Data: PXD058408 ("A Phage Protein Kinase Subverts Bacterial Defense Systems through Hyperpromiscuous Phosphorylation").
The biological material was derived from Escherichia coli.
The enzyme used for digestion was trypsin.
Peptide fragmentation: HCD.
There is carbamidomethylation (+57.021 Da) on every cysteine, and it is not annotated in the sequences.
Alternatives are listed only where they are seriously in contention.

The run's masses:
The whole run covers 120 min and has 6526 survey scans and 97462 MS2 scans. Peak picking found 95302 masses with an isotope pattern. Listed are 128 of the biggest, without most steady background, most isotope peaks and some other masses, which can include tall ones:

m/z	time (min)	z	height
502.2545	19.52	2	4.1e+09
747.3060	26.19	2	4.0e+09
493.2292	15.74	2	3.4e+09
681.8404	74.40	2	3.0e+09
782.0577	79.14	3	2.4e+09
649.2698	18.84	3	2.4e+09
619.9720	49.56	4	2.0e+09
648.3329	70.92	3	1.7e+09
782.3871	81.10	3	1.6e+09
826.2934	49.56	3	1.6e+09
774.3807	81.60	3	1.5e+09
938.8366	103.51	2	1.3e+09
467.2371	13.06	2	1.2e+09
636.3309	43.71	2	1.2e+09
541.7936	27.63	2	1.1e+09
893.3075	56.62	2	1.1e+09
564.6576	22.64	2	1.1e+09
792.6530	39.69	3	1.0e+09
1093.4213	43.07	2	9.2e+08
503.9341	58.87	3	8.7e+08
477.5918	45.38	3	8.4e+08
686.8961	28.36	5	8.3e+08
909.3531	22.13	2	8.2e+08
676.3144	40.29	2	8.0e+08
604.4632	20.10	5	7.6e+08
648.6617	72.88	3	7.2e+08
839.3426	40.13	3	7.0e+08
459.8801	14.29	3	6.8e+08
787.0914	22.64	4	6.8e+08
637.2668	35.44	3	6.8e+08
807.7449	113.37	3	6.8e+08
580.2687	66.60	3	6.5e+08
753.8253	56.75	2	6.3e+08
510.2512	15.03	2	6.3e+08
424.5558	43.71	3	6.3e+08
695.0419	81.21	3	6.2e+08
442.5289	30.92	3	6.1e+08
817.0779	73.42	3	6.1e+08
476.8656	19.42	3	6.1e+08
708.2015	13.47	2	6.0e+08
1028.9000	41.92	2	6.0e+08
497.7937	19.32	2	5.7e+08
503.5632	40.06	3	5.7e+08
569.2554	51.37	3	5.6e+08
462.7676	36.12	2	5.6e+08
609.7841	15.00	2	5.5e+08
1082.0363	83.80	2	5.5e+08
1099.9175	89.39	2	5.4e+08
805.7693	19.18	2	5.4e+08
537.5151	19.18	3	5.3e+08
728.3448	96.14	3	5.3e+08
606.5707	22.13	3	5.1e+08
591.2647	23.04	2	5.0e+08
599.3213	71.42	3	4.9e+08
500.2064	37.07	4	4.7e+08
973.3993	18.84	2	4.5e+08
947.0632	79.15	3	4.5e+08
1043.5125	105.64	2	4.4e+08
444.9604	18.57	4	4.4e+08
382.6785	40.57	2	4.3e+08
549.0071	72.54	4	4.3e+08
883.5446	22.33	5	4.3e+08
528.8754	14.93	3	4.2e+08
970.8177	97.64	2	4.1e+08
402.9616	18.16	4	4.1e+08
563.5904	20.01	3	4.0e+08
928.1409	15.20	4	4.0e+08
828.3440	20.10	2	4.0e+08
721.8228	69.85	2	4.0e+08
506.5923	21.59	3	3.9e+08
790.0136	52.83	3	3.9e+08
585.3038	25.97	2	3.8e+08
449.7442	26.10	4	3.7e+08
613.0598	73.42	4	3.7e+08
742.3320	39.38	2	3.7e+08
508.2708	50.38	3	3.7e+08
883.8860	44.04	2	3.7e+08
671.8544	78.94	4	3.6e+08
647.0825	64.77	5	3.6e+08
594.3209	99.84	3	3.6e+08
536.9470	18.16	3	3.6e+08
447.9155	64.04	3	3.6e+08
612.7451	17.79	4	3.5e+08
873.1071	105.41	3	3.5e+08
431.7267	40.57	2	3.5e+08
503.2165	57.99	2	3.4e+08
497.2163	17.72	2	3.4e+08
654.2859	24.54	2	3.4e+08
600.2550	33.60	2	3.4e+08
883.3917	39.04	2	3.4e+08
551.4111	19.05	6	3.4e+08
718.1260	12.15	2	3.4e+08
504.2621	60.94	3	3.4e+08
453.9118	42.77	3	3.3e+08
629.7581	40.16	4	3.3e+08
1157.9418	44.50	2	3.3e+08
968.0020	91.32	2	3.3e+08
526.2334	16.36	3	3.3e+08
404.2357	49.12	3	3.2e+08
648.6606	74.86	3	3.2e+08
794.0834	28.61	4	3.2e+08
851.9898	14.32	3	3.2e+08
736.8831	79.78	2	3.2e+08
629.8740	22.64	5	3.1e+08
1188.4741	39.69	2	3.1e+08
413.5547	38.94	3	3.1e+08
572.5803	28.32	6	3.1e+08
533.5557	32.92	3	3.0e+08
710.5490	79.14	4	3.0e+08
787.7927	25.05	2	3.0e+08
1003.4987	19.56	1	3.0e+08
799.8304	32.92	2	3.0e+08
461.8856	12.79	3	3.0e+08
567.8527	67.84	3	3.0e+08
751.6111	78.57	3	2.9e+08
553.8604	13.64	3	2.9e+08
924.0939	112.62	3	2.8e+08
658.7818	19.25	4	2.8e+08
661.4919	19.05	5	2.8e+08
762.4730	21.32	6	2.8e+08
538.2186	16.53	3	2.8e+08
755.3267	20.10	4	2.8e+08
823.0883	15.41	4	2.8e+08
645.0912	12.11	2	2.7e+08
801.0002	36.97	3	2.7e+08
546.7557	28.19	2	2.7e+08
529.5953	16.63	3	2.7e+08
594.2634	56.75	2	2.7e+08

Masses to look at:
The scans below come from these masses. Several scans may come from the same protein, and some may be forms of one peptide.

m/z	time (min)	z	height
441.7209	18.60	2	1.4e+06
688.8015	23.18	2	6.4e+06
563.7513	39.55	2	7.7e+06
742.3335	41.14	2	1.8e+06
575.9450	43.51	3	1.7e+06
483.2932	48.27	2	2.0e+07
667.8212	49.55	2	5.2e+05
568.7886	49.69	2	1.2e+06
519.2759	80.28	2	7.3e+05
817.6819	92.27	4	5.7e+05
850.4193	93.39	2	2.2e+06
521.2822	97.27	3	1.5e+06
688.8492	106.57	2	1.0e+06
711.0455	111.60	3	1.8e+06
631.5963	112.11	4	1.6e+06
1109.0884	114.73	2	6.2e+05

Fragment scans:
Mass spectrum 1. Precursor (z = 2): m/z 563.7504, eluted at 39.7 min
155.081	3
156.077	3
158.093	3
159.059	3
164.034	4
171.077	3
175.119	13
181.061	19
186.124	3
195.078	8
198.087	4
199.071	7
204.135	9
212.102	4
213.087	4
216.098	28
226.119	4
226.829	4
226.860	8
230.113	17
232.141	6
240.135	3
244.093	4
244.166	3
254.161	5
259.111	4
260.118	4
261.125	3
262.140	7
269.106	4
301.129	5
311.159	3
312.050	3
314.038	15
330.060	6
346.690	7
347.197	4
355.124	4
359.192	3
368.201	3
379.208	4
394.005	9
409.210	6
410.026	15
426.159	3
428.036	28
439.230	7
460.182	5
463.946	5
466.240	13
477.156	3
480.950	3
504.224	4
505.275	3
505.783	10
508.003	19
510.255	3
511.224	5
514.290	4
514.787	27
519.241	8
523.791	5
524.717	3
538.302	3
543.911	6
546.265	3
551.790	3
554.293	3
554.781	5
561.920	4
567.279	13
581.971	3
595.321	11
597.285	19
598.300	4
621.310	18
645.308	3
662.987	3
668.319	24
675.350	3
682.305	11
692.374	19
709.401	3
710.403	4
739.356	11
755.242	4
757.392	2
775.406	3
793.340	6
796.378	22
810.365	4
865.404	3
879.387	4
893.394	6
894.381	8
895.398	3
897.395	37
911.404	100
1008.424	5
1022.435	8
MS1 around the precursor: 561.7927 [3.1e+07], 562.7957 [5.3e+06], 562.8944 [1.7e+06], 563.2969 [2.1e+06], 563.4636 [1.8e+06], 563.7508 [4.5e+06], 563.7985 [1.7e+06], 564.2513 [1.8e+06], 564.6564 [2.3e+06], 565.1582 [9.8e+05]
Fragment assignments: b2-H2O+ 212.102 | b2-NH3+ 213.087 | b2+ 230.113 | y2+ 262.140 | y3+ 409.210 | y9-H2O++ 504.224 | y4+ 510.255 | y5+ 567.279 | y6+ 682.305 | y7-NH3+ 793.340 | y7+ 810.365 | y8-H2O+ 879.387 | y8+ 897.395 | y9-NH3+ 1008.424
Sequence: TQSQDGTFDK
Chance of being right: 90%
Alternative assignments: n/a

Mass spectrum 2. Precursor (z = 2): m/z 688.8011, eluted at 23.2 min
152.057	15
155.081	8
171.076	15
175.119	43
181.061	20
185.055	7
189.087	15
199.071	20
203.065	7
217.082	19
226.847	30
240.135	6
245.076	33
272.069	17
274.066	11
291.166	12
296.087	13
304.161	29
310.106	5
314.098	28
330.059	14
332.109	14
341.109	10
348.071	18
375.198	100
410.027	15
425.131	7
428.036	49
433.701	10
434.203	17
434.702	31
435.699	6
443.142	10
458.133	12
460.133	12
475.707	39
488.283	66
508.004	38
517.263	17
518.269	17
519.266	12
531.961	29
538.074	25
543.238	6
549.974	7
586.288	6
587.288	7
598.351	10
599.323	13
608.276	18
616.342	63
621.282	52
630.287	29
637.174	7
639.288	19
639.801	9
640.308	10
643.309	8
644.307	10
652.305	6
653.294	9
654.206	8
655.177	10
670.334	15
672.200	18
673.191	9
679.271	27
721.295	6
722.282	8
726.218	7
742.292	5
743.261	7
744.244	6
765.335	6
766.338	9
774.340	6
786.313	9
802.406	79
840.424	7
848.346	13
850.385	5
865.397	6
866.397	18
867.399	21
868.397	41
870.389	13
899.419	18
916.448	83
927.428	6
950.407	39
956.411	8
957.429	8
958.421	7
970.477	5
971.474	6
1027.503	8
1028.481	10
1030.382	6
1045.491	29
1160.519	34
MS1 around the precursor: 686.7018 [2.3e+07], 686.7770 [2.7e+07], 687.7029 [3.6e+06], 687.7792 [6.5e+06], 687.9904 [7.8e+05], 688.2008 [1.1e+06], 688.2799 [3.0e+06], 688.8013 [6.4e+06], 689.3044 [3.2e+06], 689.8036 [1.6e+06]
Fragment assignments: y1+ 175.119 | a2+ 189.087 | b2-H2O+ 199.071 | b2+ 217.082 | y2+ 304.161 | b3-H2O+ 314.098 | b3+ 332.109 | y3+ 375.198 | b4-H2O+ 443.142 | y4+ 488.283 | y5+ 616.342 | b6-NH3+ 673.191 | y7+ 802.406 | y8-NH3+ 899.419 | y8+ 916.448 | y9+ 1045.491 | y10+ 1160.519
Sequence: ESDENDAQIAER
Chance of being right: 99%
Alternative assignments: n/a

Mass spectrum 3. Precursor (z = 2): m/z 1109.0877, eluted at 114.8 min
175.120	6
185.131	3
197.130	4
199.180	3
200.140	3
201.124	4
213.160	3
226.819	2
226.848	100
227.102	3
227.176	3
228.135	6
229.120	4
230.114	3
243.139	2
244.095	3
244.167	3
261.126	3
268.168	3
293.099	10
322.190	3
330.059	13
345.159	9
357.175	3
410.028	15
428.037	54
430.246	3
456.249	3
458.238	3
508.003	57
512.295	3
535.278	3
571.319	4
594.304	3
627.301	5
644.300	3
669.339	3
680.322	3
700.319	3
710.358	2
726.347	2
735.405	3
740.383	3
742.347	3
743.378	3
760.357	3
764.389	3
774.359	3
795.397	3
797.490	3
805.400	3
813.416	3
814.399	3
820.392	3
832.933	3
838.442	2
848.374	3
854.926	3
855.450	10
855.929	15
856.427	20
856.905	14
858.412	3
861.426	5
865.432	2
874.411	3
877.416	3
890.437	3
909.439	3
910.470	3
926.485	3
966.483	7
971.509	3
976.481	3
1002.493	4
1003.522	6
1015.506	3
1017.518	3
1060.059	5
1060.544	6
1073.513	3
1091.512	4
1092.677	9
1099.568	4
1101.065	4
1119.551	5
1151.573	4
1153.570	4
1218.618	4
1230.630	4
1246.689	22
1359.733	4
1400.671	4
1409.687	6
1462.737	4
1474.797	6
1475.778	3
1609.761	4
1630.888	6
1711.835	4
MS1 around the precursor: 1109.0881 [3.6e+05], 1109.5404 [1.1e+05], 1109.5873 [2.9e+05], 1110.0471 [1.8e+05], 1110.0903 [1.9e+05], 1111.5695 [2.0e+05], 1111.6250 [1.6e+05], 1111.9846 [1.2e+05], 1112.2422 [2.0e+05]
Fragment assignments: y2+ 244.167 | b3+ 345.159 | b7-NH3+ 726.347 | y6+ 735.405 | b7+ 743.378 | b8+ 858.412 | y11+ 1246.689 | y13+ 1474.797 | y15+ 1630.888
Sequence: MVNLEGVDIPLGMISQYLPK
Chance of being right: 70%
Alternative assignments: n/a

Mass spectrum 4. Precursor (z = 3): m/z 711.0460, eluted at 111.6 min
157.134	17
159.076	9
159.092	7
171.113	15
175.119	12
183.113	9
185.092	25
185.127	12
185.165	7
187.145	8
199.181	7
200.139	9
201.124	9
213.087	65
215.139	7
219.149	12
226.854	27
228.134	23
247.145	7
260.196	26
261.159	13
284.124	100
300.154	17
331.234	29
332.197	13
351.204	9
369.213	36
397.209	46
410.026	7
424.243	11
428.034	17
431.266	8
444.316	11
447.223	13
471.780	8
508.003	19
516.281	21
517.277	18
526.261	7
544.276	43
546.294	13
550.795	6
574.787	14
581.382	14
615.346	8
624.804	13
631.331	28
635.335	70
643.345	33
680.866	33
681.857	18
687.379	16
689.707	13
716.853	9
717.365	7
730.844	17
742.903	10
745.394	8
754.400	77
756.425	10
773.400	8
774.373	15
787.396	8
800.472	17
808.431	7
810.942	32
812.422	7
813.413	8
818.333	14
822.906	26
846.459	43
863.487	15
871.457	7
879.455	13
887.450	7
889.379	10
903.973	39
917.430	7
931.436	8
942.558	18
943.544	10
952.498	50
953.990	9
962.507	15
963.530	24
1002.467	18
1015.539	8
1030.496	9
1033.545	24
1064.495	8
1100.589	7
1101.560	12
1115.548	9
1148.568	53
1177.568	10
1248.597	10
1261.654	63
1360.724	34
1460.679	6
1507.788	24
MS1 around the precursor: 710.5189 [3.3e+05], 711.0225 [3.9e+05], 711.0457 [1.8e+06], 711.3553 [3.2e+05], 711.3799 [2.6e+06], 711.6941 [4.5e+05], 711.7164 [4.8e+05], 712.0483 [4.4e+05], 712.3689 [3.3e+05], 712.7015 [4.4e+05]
Fragment assignments: a3+ 200.139 | b3+ 228.134 | y2+ 260.196 | internal PDA 284.124 | internal DAL 300.154 | y3+ 331.234 | internal ALF 332.197 | internal LPDA 397.209 | y7++ 424.243 | internal ALFV 431.266 | y4+ 444.316 | internal DALF 447.223 | y9++ 517.277 | internal PDALF 544.276 | y10++ 574.787 | y5+ 581.382 | y11++ 631.331 | y17+++ 635.335 | internal PDALFV 643.345 | y12++ 680.866 | y13-H2O++ 745.394 | y13++ 754.400 | y14++ 810.942 | y15++ 846.459 | y16++ 903.973 | y17++ 952.498 | y8+ 962.507 | y9-H2O+ 1015.539 | y9+ 1033.545 | y10+ 1148.568 | y11+ 1261.654 | y12+ 1360.724 | y13+ 1507.788
Sequence: GGLPDALFVIDADHEHIAIK
Chance of being right: 99%
Alternative assignments: n/a

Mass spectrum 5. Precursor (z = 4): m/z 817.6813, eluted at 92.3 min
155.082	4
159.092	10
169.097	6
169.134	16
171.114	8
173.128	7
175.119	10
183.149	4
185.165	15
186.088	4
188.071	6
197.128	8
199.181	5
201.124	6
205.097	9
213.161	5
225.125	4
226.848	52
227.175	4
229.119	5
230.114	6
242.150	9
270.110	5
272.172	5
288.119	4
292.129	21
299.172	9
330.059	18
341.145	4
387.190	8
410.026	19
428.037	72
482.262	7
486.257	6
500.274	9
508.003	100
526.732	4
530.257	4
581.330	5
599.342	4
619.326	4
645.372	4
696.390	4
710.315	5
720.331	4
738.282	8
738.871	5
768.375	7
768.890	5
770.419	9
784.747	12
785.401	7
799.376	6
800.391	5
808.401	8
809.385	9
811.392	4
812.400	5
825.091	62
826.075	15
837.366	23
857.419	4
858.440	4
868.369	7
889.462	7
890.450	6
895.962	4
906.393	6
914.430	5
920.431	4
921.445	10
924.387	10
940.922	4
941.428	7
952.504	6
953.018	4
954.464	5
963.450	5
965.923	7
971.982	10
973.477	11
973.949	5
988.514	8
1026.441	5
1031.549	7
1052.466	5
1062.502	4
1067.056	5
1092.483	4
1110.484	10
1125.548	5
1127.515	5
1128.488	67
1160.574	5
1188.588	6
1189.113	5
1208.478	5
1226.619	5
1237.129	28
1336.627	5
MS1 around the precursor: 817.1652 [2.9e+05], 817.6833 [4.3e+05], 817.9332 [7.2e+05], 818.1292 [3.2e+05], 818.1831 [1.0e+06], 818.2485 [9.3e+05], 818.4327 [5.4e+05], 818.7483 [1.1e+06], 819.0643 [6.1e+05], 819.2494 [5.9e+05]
Fragment assignments: y1+ 175.119 | a2+ 185.165 | b2+ 213.161 | internal ASA 230.114 | internal GTE-H2O 270.110 | internal GTE 288.119 | internal PGGE 341.145 | internal GTEV 387.190 | b5-H2O+ 482.262 | b5+ 500.274 | b6-H2O+ 581.330 | b6+ 599.342 | y6+ 645.372 | b7+ 696.390 | y13++ 738.871 | y24+++ 825.091 | y26+++ 890.450 | y16++ 895.962 | y17++ 952.504 | y9+ 988.514 | y19++ 1031.549 | y20++ 1067.056 | y10+ 1125.548 | y23++ 1188.588 | y11+ 1226.619 | y24++ 1237.129
Sequence: VIGTEVPVPGGEASAIQSVHITHVEDAANTLR
Chance of being right: 99%
Alternative assignments: n/a

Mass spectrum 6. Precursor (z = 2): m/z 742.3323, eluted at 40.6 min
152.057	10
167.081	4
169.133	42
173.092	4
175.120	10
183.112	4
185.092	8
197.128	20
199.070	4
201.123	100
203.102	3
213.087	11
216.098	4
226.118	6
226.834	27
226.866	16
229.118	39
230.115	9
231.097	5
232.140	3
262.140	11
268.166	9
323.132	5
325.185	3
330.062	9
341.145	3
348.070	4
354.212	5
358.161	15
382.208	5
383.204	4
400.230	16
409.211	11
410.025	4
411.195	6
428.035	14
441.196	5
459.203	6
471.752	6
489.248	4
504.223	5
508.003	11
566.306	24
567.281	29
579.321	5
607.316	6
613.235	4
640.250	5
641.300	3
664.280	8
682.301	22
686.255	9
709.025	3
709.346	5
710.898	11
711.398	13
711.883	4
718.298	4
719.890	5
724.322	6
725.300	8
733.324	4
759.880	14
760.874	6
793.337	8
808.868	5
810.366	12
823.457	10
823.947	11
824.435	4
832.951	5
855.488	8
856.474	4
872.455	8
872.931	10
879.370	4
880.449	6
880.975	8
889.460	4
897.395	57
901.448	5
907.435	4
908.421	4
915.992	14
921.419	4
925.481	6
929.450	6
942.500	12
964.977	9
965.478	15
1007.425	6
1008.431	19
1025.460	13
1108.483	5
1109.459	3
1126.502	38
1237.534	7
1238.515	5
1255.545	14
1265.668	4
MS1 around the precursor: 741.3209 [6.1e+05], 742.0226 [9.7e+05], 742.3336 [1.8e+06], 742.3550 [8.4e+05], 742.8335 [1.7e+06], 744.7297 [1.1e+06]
Against scan 1, this peptide measures about 357.16 Da heavier. Recurring here: scan 1's y2+, y3+, y5+, y6+, y7+ and y8+.
Fragment assignments: a2+ 201.123 | internal ET-CO 203.102 | internal ET-H2O 213.087 | internal QS 216.098 | b2+ 229.118 | internal TQ 230.115 | internal ET 231.097 | y2+ 262.140 | b3+ 358.161 | y3+ 409.211 | b4-H2O+ 441.196 | b4+ 459.203 | y9-H2O++ 504.223 | y5+ 567.281 | y6+ 682.301 | prec-H2O++ 733.324 | y7-NH3+ 793.337 | y7+ 810.366 | y8+ 897.395 | y9-NH3+ 1008.431 | y9+ 1025.460 | y10-H2O+ 1108.483 | y10+ 1126.502 | y11-H2O+ 1237.534 | y11-NH3+ 1238.515 | y11+ 1255.545
Sequence: DLETQSQDGTFDK
Chance of being right: 99%
Alternative assignments: n/a

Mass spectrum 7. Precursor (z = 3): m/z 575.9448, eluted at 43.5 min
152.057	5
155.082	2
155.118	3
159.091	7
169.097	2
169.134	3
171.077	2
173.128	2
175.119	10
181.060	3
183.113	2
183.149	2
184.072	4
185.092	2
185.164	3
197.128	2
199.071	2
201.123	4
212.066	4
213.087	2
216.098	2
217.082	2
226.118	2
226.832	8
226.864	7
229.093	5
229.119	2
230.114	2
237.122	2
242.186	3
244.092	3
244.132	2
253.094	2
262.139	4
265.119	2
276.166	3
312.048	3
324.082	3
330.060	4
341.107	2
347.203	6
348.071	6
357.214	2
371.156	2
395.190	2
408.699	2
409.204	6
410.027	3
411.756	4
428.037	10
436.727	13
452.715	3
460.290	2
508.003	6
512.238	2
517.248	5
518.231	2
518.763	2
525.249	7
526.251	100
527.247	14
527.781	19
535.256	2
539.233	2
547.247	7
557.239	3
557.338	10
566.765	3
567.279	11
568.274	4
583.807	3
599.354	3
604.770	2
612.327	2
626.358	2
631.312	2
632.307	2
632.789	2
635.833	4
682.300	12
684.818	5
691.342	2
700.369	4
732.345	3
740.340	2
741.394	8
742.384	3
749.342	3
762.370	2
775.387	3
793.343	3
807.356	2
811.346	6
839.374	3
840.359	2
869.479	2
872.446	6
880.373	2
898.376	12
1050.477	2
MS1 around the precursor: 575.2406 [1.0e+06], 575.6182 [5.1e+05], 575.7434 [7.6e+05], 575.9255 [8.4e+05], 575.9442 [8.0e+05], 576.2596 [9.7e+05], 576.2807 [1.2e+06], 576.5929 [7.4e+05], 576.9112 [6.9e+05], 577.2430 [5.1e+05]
Against scan 6, the neutral mass is about 242.16 Da heavier. Shared peaks include scan 6's y2+, y3+, y5+ and y6+.
Fragment assignments: b2+ 242.186 | y2-H2O+ 244.132 | y2+ 262.139 | b3+ 357.214 | y3+ 409.204 | y5+ 567.279 | y6+ 682.300 | y7-H2O+ 793.343 | y7+ 811.346 | y8-H2O+ 880.373 | y8+ 898.376
Sequence: LKDLETQSQ[+0.9840]DGTFDK
Chance of being right: 90%
Alternative assignments: n/a

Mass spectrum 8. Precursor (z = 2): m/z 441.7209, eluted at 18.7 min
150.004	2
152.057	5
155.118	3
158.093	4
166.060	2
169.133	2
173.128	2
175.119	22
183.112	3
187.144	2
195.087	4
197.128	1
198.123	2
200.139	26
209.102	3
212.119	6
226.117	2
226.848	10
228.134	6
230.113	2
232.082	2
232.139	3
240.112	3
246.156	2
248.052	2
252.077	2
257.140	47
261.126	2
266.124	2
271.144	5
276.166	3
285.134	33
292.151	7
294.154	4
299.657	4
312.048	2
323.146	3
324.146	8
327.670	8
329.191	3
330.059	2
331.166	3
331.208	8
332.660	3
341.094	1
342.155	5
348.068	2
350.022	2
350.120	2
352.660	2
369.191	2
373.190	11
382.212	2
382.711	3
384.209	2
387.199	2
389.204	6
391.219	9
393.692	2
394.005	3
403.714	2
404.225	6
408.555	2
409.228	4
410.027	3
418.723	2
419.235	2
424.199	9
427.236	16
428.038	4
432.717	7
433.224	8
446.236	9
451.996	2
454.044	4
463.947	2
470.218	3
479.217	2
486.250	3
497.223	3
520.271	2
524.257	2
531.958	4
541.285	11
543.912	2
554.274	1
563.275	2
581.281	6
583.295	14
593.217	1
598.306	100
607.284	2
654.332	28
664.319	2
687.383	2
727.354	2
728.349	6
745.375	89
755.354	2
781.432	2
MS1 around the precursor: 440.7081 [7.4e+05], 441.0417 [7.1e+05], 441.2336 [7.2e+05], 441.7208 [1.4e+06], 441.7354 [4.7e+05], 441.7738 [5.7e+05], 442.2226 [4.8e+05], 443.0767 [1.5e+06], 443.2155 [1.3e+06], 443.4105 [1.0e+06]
Fragment assignments: y1-NH3+ 158.093 | y1+ 175.119 | internal GH 195.087 | internal QT 230.113 | b4++ 240.112 | a2+ 257.140 | internal HQ 266.124 | y4++ 271.144 | y2+ 276.166 | b2+ 285.134 | y5++ 299.657 | internal GHQ 323.146 | b3-H2O+ 324.146 | b3+ 342.155 | y6++ 373.190 | y3-NH3+ 387.199 | y3+ 404.225 | prec-H2O++ 432.717 | internal FGHQ 470.218 | b4+ 479.217 | y4-NH3+ 524.257 | y4+ 541.285 | y5-NH3+ 581.281 | y5+ 598.306 | y6-NH3+ 728.349 | y6+ 745.375
Sequence: HFGHQTR
Chance of being right: 99%
Alternative assignments: n/a

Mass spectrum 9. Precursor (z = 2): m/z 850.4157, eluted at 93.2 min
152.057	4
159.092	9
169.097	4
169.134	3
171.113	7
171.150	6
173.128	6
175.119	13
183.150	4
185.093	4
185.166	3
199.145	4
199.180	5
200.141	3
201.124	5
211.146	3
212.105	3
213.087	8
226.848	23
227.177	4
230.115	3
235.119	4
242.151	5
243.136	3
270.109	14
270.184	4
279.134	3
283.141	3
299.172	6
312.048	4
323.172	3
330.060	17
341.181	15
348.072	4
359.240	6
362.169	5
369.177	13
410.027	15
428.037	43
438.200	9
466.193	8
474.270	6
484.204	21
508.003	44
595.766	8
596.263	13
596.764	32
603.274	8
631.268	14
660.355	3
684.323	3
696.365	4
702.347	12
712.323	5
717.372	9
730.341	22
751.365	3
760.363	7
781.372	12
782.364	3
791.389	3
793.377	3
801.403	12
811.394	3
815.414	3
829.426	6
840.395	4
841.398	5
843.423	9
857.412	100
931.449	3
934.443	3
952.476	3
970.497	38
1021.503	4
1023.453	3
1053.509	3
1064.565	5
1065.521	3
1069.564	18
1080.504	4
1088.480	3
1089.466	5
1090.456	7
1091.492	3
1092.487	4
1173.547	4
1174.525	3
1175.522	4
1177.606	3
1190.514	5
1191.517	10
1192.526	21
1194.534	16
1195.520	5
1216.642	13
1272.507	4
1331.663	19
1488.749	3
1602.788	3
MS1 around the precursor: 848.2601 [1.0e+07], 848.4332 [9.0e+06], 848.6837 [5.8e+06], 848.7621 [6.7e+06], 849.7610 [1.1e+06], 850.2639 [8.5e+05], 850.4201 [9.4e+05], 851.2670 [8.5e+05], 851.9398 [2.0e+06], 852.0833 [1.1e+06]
Fragment assignments: y1+ 175.119 | a2+ 185.093 | b2+ 213.087 | b3+ 270.109 | a4+ 341.181 | y3+ 359.240 | internal VDF 362.169 | b4+ 369.177 | b5-H2O+ 466.193 | y4+ 474.270 | b5+ 484.204 | a6+ 603.274 | b6+ 631.268 | a7+ 702.347 | b7-H2O+ 712.323 | b7+ 730.341 | y7+ 760.363 | y15-NH3++ 793.377 | y8-NH3+ 840.395 | b8+ 843.423 | y8+ 857.412 | y9-H2O+ 952.476 | y9+ 970.497 | y10+ 1069.564 | y11+ 1216.642 | y12+ 1331.663 | y15+ 1602.788
Sequence: PDGVDFVIPGNDDAIR
Chance of being right: 99%
Alternative assignments: n/a

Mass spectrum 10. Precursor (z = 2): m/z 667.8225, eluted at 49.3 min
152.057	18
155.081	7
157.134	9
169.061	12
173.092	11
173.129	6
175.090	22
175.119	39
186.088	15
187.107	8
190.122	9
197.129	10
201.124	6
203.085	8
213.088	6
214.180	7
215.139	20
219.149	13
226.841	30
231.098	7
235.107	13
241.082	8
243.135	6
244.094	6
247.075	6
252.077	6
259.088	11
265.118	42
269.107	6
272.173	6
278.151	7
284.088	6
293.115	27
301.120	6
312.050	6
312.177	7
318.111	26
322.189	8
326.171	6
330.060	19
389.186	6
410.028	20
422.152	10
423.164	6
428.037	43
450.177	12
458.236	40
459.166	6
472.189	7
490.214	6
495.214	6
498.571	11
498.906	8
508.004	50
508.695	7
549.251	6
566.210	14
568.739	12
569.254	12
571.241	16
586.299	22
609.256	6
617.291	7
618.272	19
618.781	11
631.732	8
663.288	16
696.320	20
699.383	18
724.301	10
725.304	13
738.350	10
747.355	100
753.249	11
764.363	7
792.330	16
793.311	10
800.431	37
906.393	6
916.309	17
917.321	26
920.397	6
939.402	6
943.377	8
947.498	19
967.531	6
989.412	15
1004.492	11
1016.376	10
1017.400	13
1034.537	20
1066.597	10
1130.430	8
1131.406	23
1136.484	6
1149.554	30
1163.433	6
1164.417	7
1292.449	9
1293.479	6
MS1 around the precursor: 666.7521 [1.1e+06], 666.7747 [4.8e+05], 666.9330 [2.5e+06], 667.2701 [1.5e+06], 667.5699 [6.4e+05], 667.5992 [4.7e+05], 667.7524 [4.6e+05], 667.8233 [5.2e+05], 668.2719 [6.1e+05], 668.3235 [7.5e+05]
Fragment assignments: b2-NH3+ 169.061 | y1+ 175.119 | b2+ 186.088 | b3-NH3+ 284.088 | b3+ 301.120 | y4+ 458.236 | y5+ 586.299 | y6+ 699.383 | y7+ 800.431 | y8+ 947.498 | y9+ 1034.537 | y10+ 1149.554
Sequence: GQDSFTIQPGER
Chance of being right: 99%
Alternative assignments: n/a

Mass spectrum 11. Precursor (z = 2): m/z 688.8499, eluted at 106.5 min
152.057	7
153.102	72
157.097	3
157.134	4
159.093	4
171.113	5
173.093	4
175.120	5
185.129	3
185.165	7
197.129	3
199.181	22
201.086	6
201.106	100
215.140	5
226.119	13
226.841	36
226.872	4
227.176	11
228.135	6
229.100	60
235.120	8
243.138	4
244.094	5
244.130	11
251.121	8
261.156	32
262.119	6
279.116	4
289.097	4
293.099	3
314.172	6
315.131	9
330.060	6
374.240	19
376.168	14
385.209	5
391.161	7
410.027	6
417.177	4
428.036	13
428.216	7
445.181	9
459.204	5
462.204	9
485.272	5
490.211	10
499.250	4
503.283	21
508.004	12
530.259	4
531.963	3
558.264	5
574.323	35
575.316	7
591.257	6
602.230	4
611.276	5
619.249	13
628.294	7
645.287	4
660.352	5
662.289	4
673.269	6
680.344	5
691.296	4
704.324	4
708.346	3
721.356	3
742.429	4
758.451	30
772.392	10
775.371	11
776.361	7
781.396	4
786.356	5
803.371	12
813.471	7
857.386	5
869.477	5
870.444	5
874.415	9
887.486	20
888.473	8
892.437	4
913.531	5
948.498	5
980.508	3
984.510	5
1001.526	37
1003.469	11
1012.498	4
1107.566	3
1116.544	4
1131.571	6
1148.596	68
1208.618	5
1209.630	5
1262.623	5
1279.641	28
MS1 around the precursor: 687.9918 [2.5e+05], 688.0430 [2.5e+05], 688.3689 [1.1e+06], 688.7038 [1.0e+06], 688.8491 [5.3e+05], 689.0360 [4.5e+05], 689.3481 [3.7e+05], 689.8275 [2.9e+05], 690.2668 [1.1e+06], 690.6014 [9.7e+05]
Fragment assignments: internal AL-CO 157.134 | internal EA-CO 173.093 | internal AL 185.129 | internal EA 201.086 | a2+ 201.106 | internal LN 228.135 | b2+ 229.100 | internal NE 244.094 | y2-NH3+ 244.130 | internal MF-CO 251.121 | y2+ 261.156 | internal FN 262.119 | internal MF 279.116 | internal EAL 314.172 | internal NEA 315.131 | y3+ 374.240 | b3+ 376.168 | internal EALA 385.209 | internal FNE 391.161 | internal NEAL 428.216 | y4-H2O+ 485.272 | b4+ 490.211 | y4+ 503.283 | y5+ 574.323 | a5+ 591.257 | b5-NH3+ 602.230 | b5+ 619.249 | b6-NH3+ 673.269 | prec-NH3++ 680.344 | y7+ 758.451 | b7-NH3+ 786.356 | b7+ 803.371 | b8-NH3+ 857.386 | y8-H2O+ 869.477 | y8-NH3+ 870.444 | b8+ 874.415 | y8+ 887.486 | y9-NH3+ 984.510 | y9+ 1001.526 | b9+ 1003.469 | b10+ 1116.544 | y10-NH3+ 1131.571 | y10+ 1148.596 | y11-NH3+ 1262.623 | y11+ 1279.641
Sequence: PMFNEALAELNK
Chance of being right: 99%
Alternative assignments: n/a

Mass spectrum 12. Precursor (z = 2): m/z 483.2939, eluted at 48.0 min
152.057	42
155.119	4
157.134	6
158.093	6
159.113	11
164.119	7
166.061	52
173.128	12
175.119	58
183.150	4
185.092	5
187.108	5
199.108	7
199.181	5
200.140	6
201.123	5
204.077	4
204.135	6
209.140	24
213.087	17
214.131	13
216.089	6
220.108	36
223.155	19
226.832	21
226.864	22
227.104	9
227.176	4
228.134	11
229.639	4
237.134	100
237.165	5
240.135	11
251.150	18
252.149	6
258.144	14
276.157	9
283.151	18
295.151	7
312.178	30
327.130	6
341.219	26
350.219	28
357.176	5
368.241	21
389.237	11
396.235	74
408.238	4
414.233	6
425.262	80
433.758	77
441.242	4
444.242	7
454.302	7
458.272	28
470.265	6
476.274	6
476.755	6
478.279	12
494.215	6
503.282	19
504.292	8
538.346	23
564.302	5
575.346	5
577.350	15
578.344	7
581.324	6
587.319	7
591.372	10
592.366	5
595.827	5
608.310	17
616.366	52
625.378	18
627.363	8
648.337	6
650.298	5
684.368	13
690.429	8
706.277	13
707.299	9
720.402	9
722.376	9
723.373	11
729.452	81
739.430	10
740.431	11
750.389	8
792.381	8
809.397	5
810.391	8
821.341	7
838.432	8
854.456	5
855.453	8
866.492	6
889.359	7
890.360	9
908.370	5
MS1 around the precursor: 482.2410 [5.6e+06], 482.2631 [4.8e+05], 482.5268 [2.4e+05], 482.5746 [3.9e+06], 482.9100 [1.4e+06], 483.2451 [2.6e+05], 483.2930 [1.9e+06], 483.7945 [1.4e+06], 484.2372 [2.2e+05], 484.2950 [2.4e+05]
Fragment assignments: a2+ 209.140 | b2+ 237.134 | y4++ 252.149 | y2-H2O+ 258.144 | y2+ 276.157 | internal IIN 341.219 | b3+ 350.219 | internal NLE 357.176 | y3+ 389.237 | y7++ 433.758 | internal IINL 454.302 | internal HIIN 478.279 | y4+ 503.282 | b5+ 577.350 | y5+ 616.366 | b6+ 690.429 | y6+ 729.452
Sequence: VHIINLEK
Chance of being right: 99%
Alternative assignments: n/a

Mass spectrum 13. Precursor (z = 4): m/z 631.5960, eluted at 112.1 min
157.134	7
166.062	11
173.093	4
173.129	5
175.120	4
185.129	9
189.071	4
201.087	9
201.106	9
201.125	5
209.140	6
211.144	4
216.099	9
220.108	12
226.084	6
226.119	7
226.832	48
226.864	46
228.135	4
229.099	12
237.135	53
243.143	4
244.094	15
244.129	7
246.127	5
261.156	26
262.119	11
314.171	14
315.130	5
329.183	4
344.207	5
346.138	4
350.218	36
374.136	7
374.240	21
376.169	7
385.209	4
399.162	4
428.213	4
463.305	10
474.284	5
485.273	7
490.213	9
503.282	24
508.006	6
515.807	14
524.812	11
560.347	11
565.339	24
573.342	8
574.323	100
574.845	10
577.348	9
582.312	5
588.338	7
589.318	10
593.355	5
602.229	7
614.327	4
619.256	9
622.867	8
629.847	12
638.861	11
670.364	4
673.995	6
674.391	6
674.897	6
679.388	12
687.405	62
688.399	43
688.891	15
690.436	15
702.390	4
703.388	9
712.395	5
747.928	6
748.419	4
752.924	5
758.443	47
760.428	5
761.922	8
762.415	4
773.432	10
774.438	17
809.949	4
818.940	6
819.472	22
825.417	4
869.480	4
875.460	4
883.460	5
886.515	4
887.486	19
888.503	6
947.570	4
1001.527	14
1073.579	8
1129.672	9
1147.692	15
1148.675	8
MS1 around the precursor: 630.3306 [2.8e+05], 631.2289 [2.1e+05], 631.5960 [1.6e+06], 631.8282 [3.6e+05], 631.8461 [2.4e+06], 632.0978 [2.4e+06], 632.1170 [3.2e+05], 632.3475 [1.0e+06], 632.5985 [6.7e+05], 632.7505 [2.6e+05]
Compared with scan 11, the neutral mass is about 1146.67 Da heavier. The peaks in common include scan 11's y2+, y3+, y4+, y5+, y7+, y8+ and y9+.
Fragment assignments: internal AL-CO 157.134 | internal EA-CO 173.093 | internal TV-CO 173.129 | internal AL 185.129 | internal EA 201.087 | internal PM-CO 201.106 | internal TV 201.125 | a2+ 209.140 | internal NE-CO 216.099 | internal NE-H2O 226.084 | internal IN 228.135 | internal PM 229.099 | b2+ 237.135 | y4-H2O++ 243.143 | internal NE 244.094 | y2-NH3+ 244.129 | y2+ 261.156 | internal FN 262.119 | internal EAL 314.171 | internal NEA 315.130 | y6++ 344.207 | b3+ 350.218 | y3+ 374.240 | internal PMF 376.169 | internal EALA 385.209 | internal NEAL 428.213 | b4+ 463.305 | b8++ 474.284 | y4-H2O+ 485.273 | internal PMFN 490.213 | y4+ 503.282 | b9-H2O++ 515.807 | b9++ 524.812 | b10-H2O++ 565.339 | y5+ 574.323 | b5+ 577.348 | b15+++ 589.318 | internal PMFNE 619.256 | b11++ 622.867 | b12-H2O++ 679.388 | y6+ 687.405 | b12++ 688.399 | b6+ 690.436 | b13-H2O++ 752.924 | y7+ 758.443 | b13++ 761.922 | b14-H2O++ 809.949 | b14++ 818.940 | b7+ 819.472 | y8-H2O+ 869.480 | b15++ 883.460 | y8+ 887.486 | b8+ 947.570 | y9+ 1001.527 | b10-H2O+ 1129.672 | b10+ 1147.692
Sequence: VHIINLEKTVPMFNEALAELNK
Chance of being right: 99%
Alternative assignments: n/a

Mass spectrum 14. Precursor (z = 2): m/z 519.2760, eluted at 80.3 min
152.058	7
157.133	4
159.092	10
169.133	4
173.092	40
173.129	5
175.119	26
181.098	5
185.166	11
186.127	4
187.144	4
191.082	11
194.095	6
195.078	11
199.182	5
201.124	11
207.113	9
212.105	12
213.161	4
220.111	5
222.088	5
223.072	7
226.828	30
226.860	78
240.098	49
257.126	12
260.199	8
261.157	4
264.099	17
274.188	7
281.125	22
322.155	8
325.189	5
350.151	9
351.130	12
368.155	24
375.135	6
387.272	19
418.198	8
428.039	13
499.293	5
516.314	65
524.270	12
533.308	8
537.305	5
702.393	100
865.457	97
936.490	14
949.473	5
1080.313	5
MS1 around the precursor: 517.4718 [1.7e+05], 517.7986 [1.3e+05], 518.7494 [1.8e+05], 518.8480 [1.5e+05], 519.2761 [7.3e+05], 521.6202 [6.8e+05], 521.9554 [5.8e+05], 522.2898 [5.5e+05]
Fragment assignments: immonium W 159.092 | b2+ 173.092 | y1+ 175.119 | internal LV-CO 185.166 | internal LV 213.161 | y2+ 274.188 | internal YW-CO 322.155 | internal YW 350.151 | y3+ 387.272 | y4-NH3+ 499.293 | y4+ 516.314 | y5+ 702.393 | y6+ 865.457 | y7+ 936.490
Sequence: TAYWELVR
Chance of being right: 99%
Alternative assignments: n/a

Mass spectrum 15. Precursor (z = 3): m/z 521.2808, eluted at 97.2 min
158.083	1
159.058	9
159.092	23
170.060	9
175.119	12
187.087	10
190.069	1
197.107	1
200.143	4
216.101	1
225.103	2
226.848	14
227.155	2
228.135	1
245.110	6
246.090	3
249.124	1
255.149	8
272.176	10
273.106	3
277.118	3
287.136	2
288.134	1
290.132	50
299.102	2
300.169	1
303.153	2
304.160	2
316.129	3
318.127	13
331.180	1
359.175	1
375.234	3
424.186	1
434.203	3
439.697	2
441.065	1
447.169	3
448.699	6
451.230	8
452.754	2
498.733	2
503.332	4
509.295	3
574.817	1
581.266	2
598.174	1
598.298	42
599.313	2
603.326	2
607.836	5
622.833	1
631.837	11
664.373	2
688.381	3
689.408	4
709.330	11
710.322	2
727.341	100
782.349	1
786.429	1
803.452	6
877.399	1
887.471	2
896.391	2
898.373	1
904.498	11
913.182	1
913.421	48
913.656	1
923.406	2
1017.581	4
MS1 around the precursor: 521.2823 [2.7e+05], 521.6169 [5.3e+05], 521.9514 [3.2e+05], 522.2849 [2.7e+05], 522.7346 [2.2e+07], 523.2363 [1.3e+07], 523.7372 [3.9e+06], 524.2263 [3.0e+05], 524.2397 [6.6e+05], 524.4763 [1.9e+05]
Fragment assignments: immonium W 159.092 | y1+ 175.119 | a2+ 272.176 | b2+ 300.169 | y3+ 375.234 | y7++ 452.754 | y4+ 503.332 | y8++ 509.295 | y9++ 574.817 | y10++ 603.326 | y11-H2O++ 622.833 | y11++ 631.837 | y12++ 688.381 | y5+ 689.408 | y6-NH3+ 786.429 | y6+ 803.452 | y7-NH3+ 887.471 | y7+ 904.498 | y8+ 1017.581
Sequence: WLGGMLTNWKTVR
Chance of being right: 99%
Alternative assignments: n/a

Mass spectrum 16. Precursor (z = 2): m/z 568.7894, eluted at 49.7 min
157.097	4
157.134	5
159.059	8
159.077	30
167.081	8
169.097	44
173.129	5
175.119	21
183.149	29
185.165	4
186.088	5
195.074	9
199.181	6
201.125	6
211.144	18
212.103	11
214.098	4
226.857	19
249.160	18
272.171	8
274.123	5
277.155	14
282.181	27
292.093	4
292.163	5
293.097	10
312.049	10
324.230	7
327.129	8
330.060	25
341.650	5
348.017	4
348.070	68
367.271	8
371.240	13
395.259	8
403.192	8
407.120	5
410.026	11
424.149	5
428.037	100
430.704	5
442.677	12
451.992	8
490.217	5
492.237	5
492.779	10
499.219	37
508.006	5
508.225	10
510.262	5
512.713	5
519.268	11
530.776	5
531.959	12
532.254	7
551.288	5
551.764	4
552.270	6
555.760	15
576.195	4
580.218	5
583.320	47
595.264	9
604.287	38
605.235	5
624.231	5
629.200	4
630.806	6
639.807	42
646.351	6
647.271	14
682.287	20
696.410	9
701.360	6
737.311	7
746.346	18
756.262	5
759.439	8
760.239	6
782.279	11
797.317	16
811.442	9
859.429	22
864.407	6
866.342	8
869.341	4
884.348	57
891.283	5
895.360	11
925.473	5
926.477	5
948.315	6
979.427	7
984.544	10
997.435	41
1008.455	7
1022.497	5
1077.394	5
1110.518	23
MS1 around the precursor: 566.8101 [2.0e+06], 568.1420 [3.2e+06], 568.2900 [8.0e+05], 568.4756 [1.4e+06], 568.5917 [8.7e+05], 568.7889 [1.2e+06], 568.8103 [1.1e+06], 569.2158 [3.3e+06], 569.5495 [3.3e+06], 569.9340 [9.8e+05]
Fragment assignments: y1+ 175.119 | b2-NH3+ 195.074 | b2+ 212.103 | y2+ 272.171 | y5++ 292.163 | y3+ 371.240 | b4-NH3+ 424.149 | y5+ 583.320 | y6+ 696.410 | y8+ 925.473 | y8+ M+1 926.477
Sequence: NPNDIPDVPR
Chance of being right: 90%
Alternative assignments: n/a

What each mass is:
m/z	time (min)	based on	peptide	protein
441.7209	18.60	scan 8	HFGHQTR	rpsB
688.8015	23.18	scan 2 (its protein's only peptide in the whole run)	ESDENDAQIAER	yajO (rests on one peptide)
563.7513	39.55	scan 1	TQSQDGTFDK	rpsB
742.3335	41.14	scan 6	DLETQSQDGTFDK	rpsB
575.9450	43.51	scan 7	LKDLETQSQ[+0.9840]DGTFDK	rpsB
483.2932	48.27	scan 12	VHIINLEK	rpsB
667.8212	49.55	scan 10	GQDSFTIQPGER	dut
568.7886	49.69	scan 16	NPNDIPDVPR	-
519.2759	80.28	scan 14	TAYWELVR	gatZ
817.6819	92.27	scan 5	VIGTEVPVPGGEASAIQSVHITHVEDAANTLR	gatZ
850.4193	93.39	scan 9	PDGVDFVIPGNDDAIR	rpsB
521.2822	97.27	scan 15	WLGGMLTNWKTVR	rpsB
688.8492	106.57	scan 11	PMFNEALAELNK	rpsB
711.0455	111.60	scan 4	GGLPDALFVIDADHEHIAIK	rpsB
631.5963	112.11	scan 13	VHIINLEKTVPMFNEALAELNK	rpsB
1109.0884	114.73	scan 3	MVNLEGVDIPLGMISQYLPK (uncertain)	gatZ, if the peptide is right

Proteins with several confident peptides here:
- Scans 1, 4, 6, 7, 8, 9, 11, 12, 13 and 15: 10 peptides of Small ribosomal subunit protein uS2 (rpsB, P0A7V2). These scans cover residues 15-21, 38-59, 96-108, 114-128, 155-174 and 193-208 of its 241 residues.
- Scans 5 and 14: 2 peptides of D-tagatose-1,6-bisphosphate aldolase subunit GatZ (gatZ, P0C8J8). These scans cover residues 167-198 and 265-272 of its 420 residues. Scan 3 may belong here too.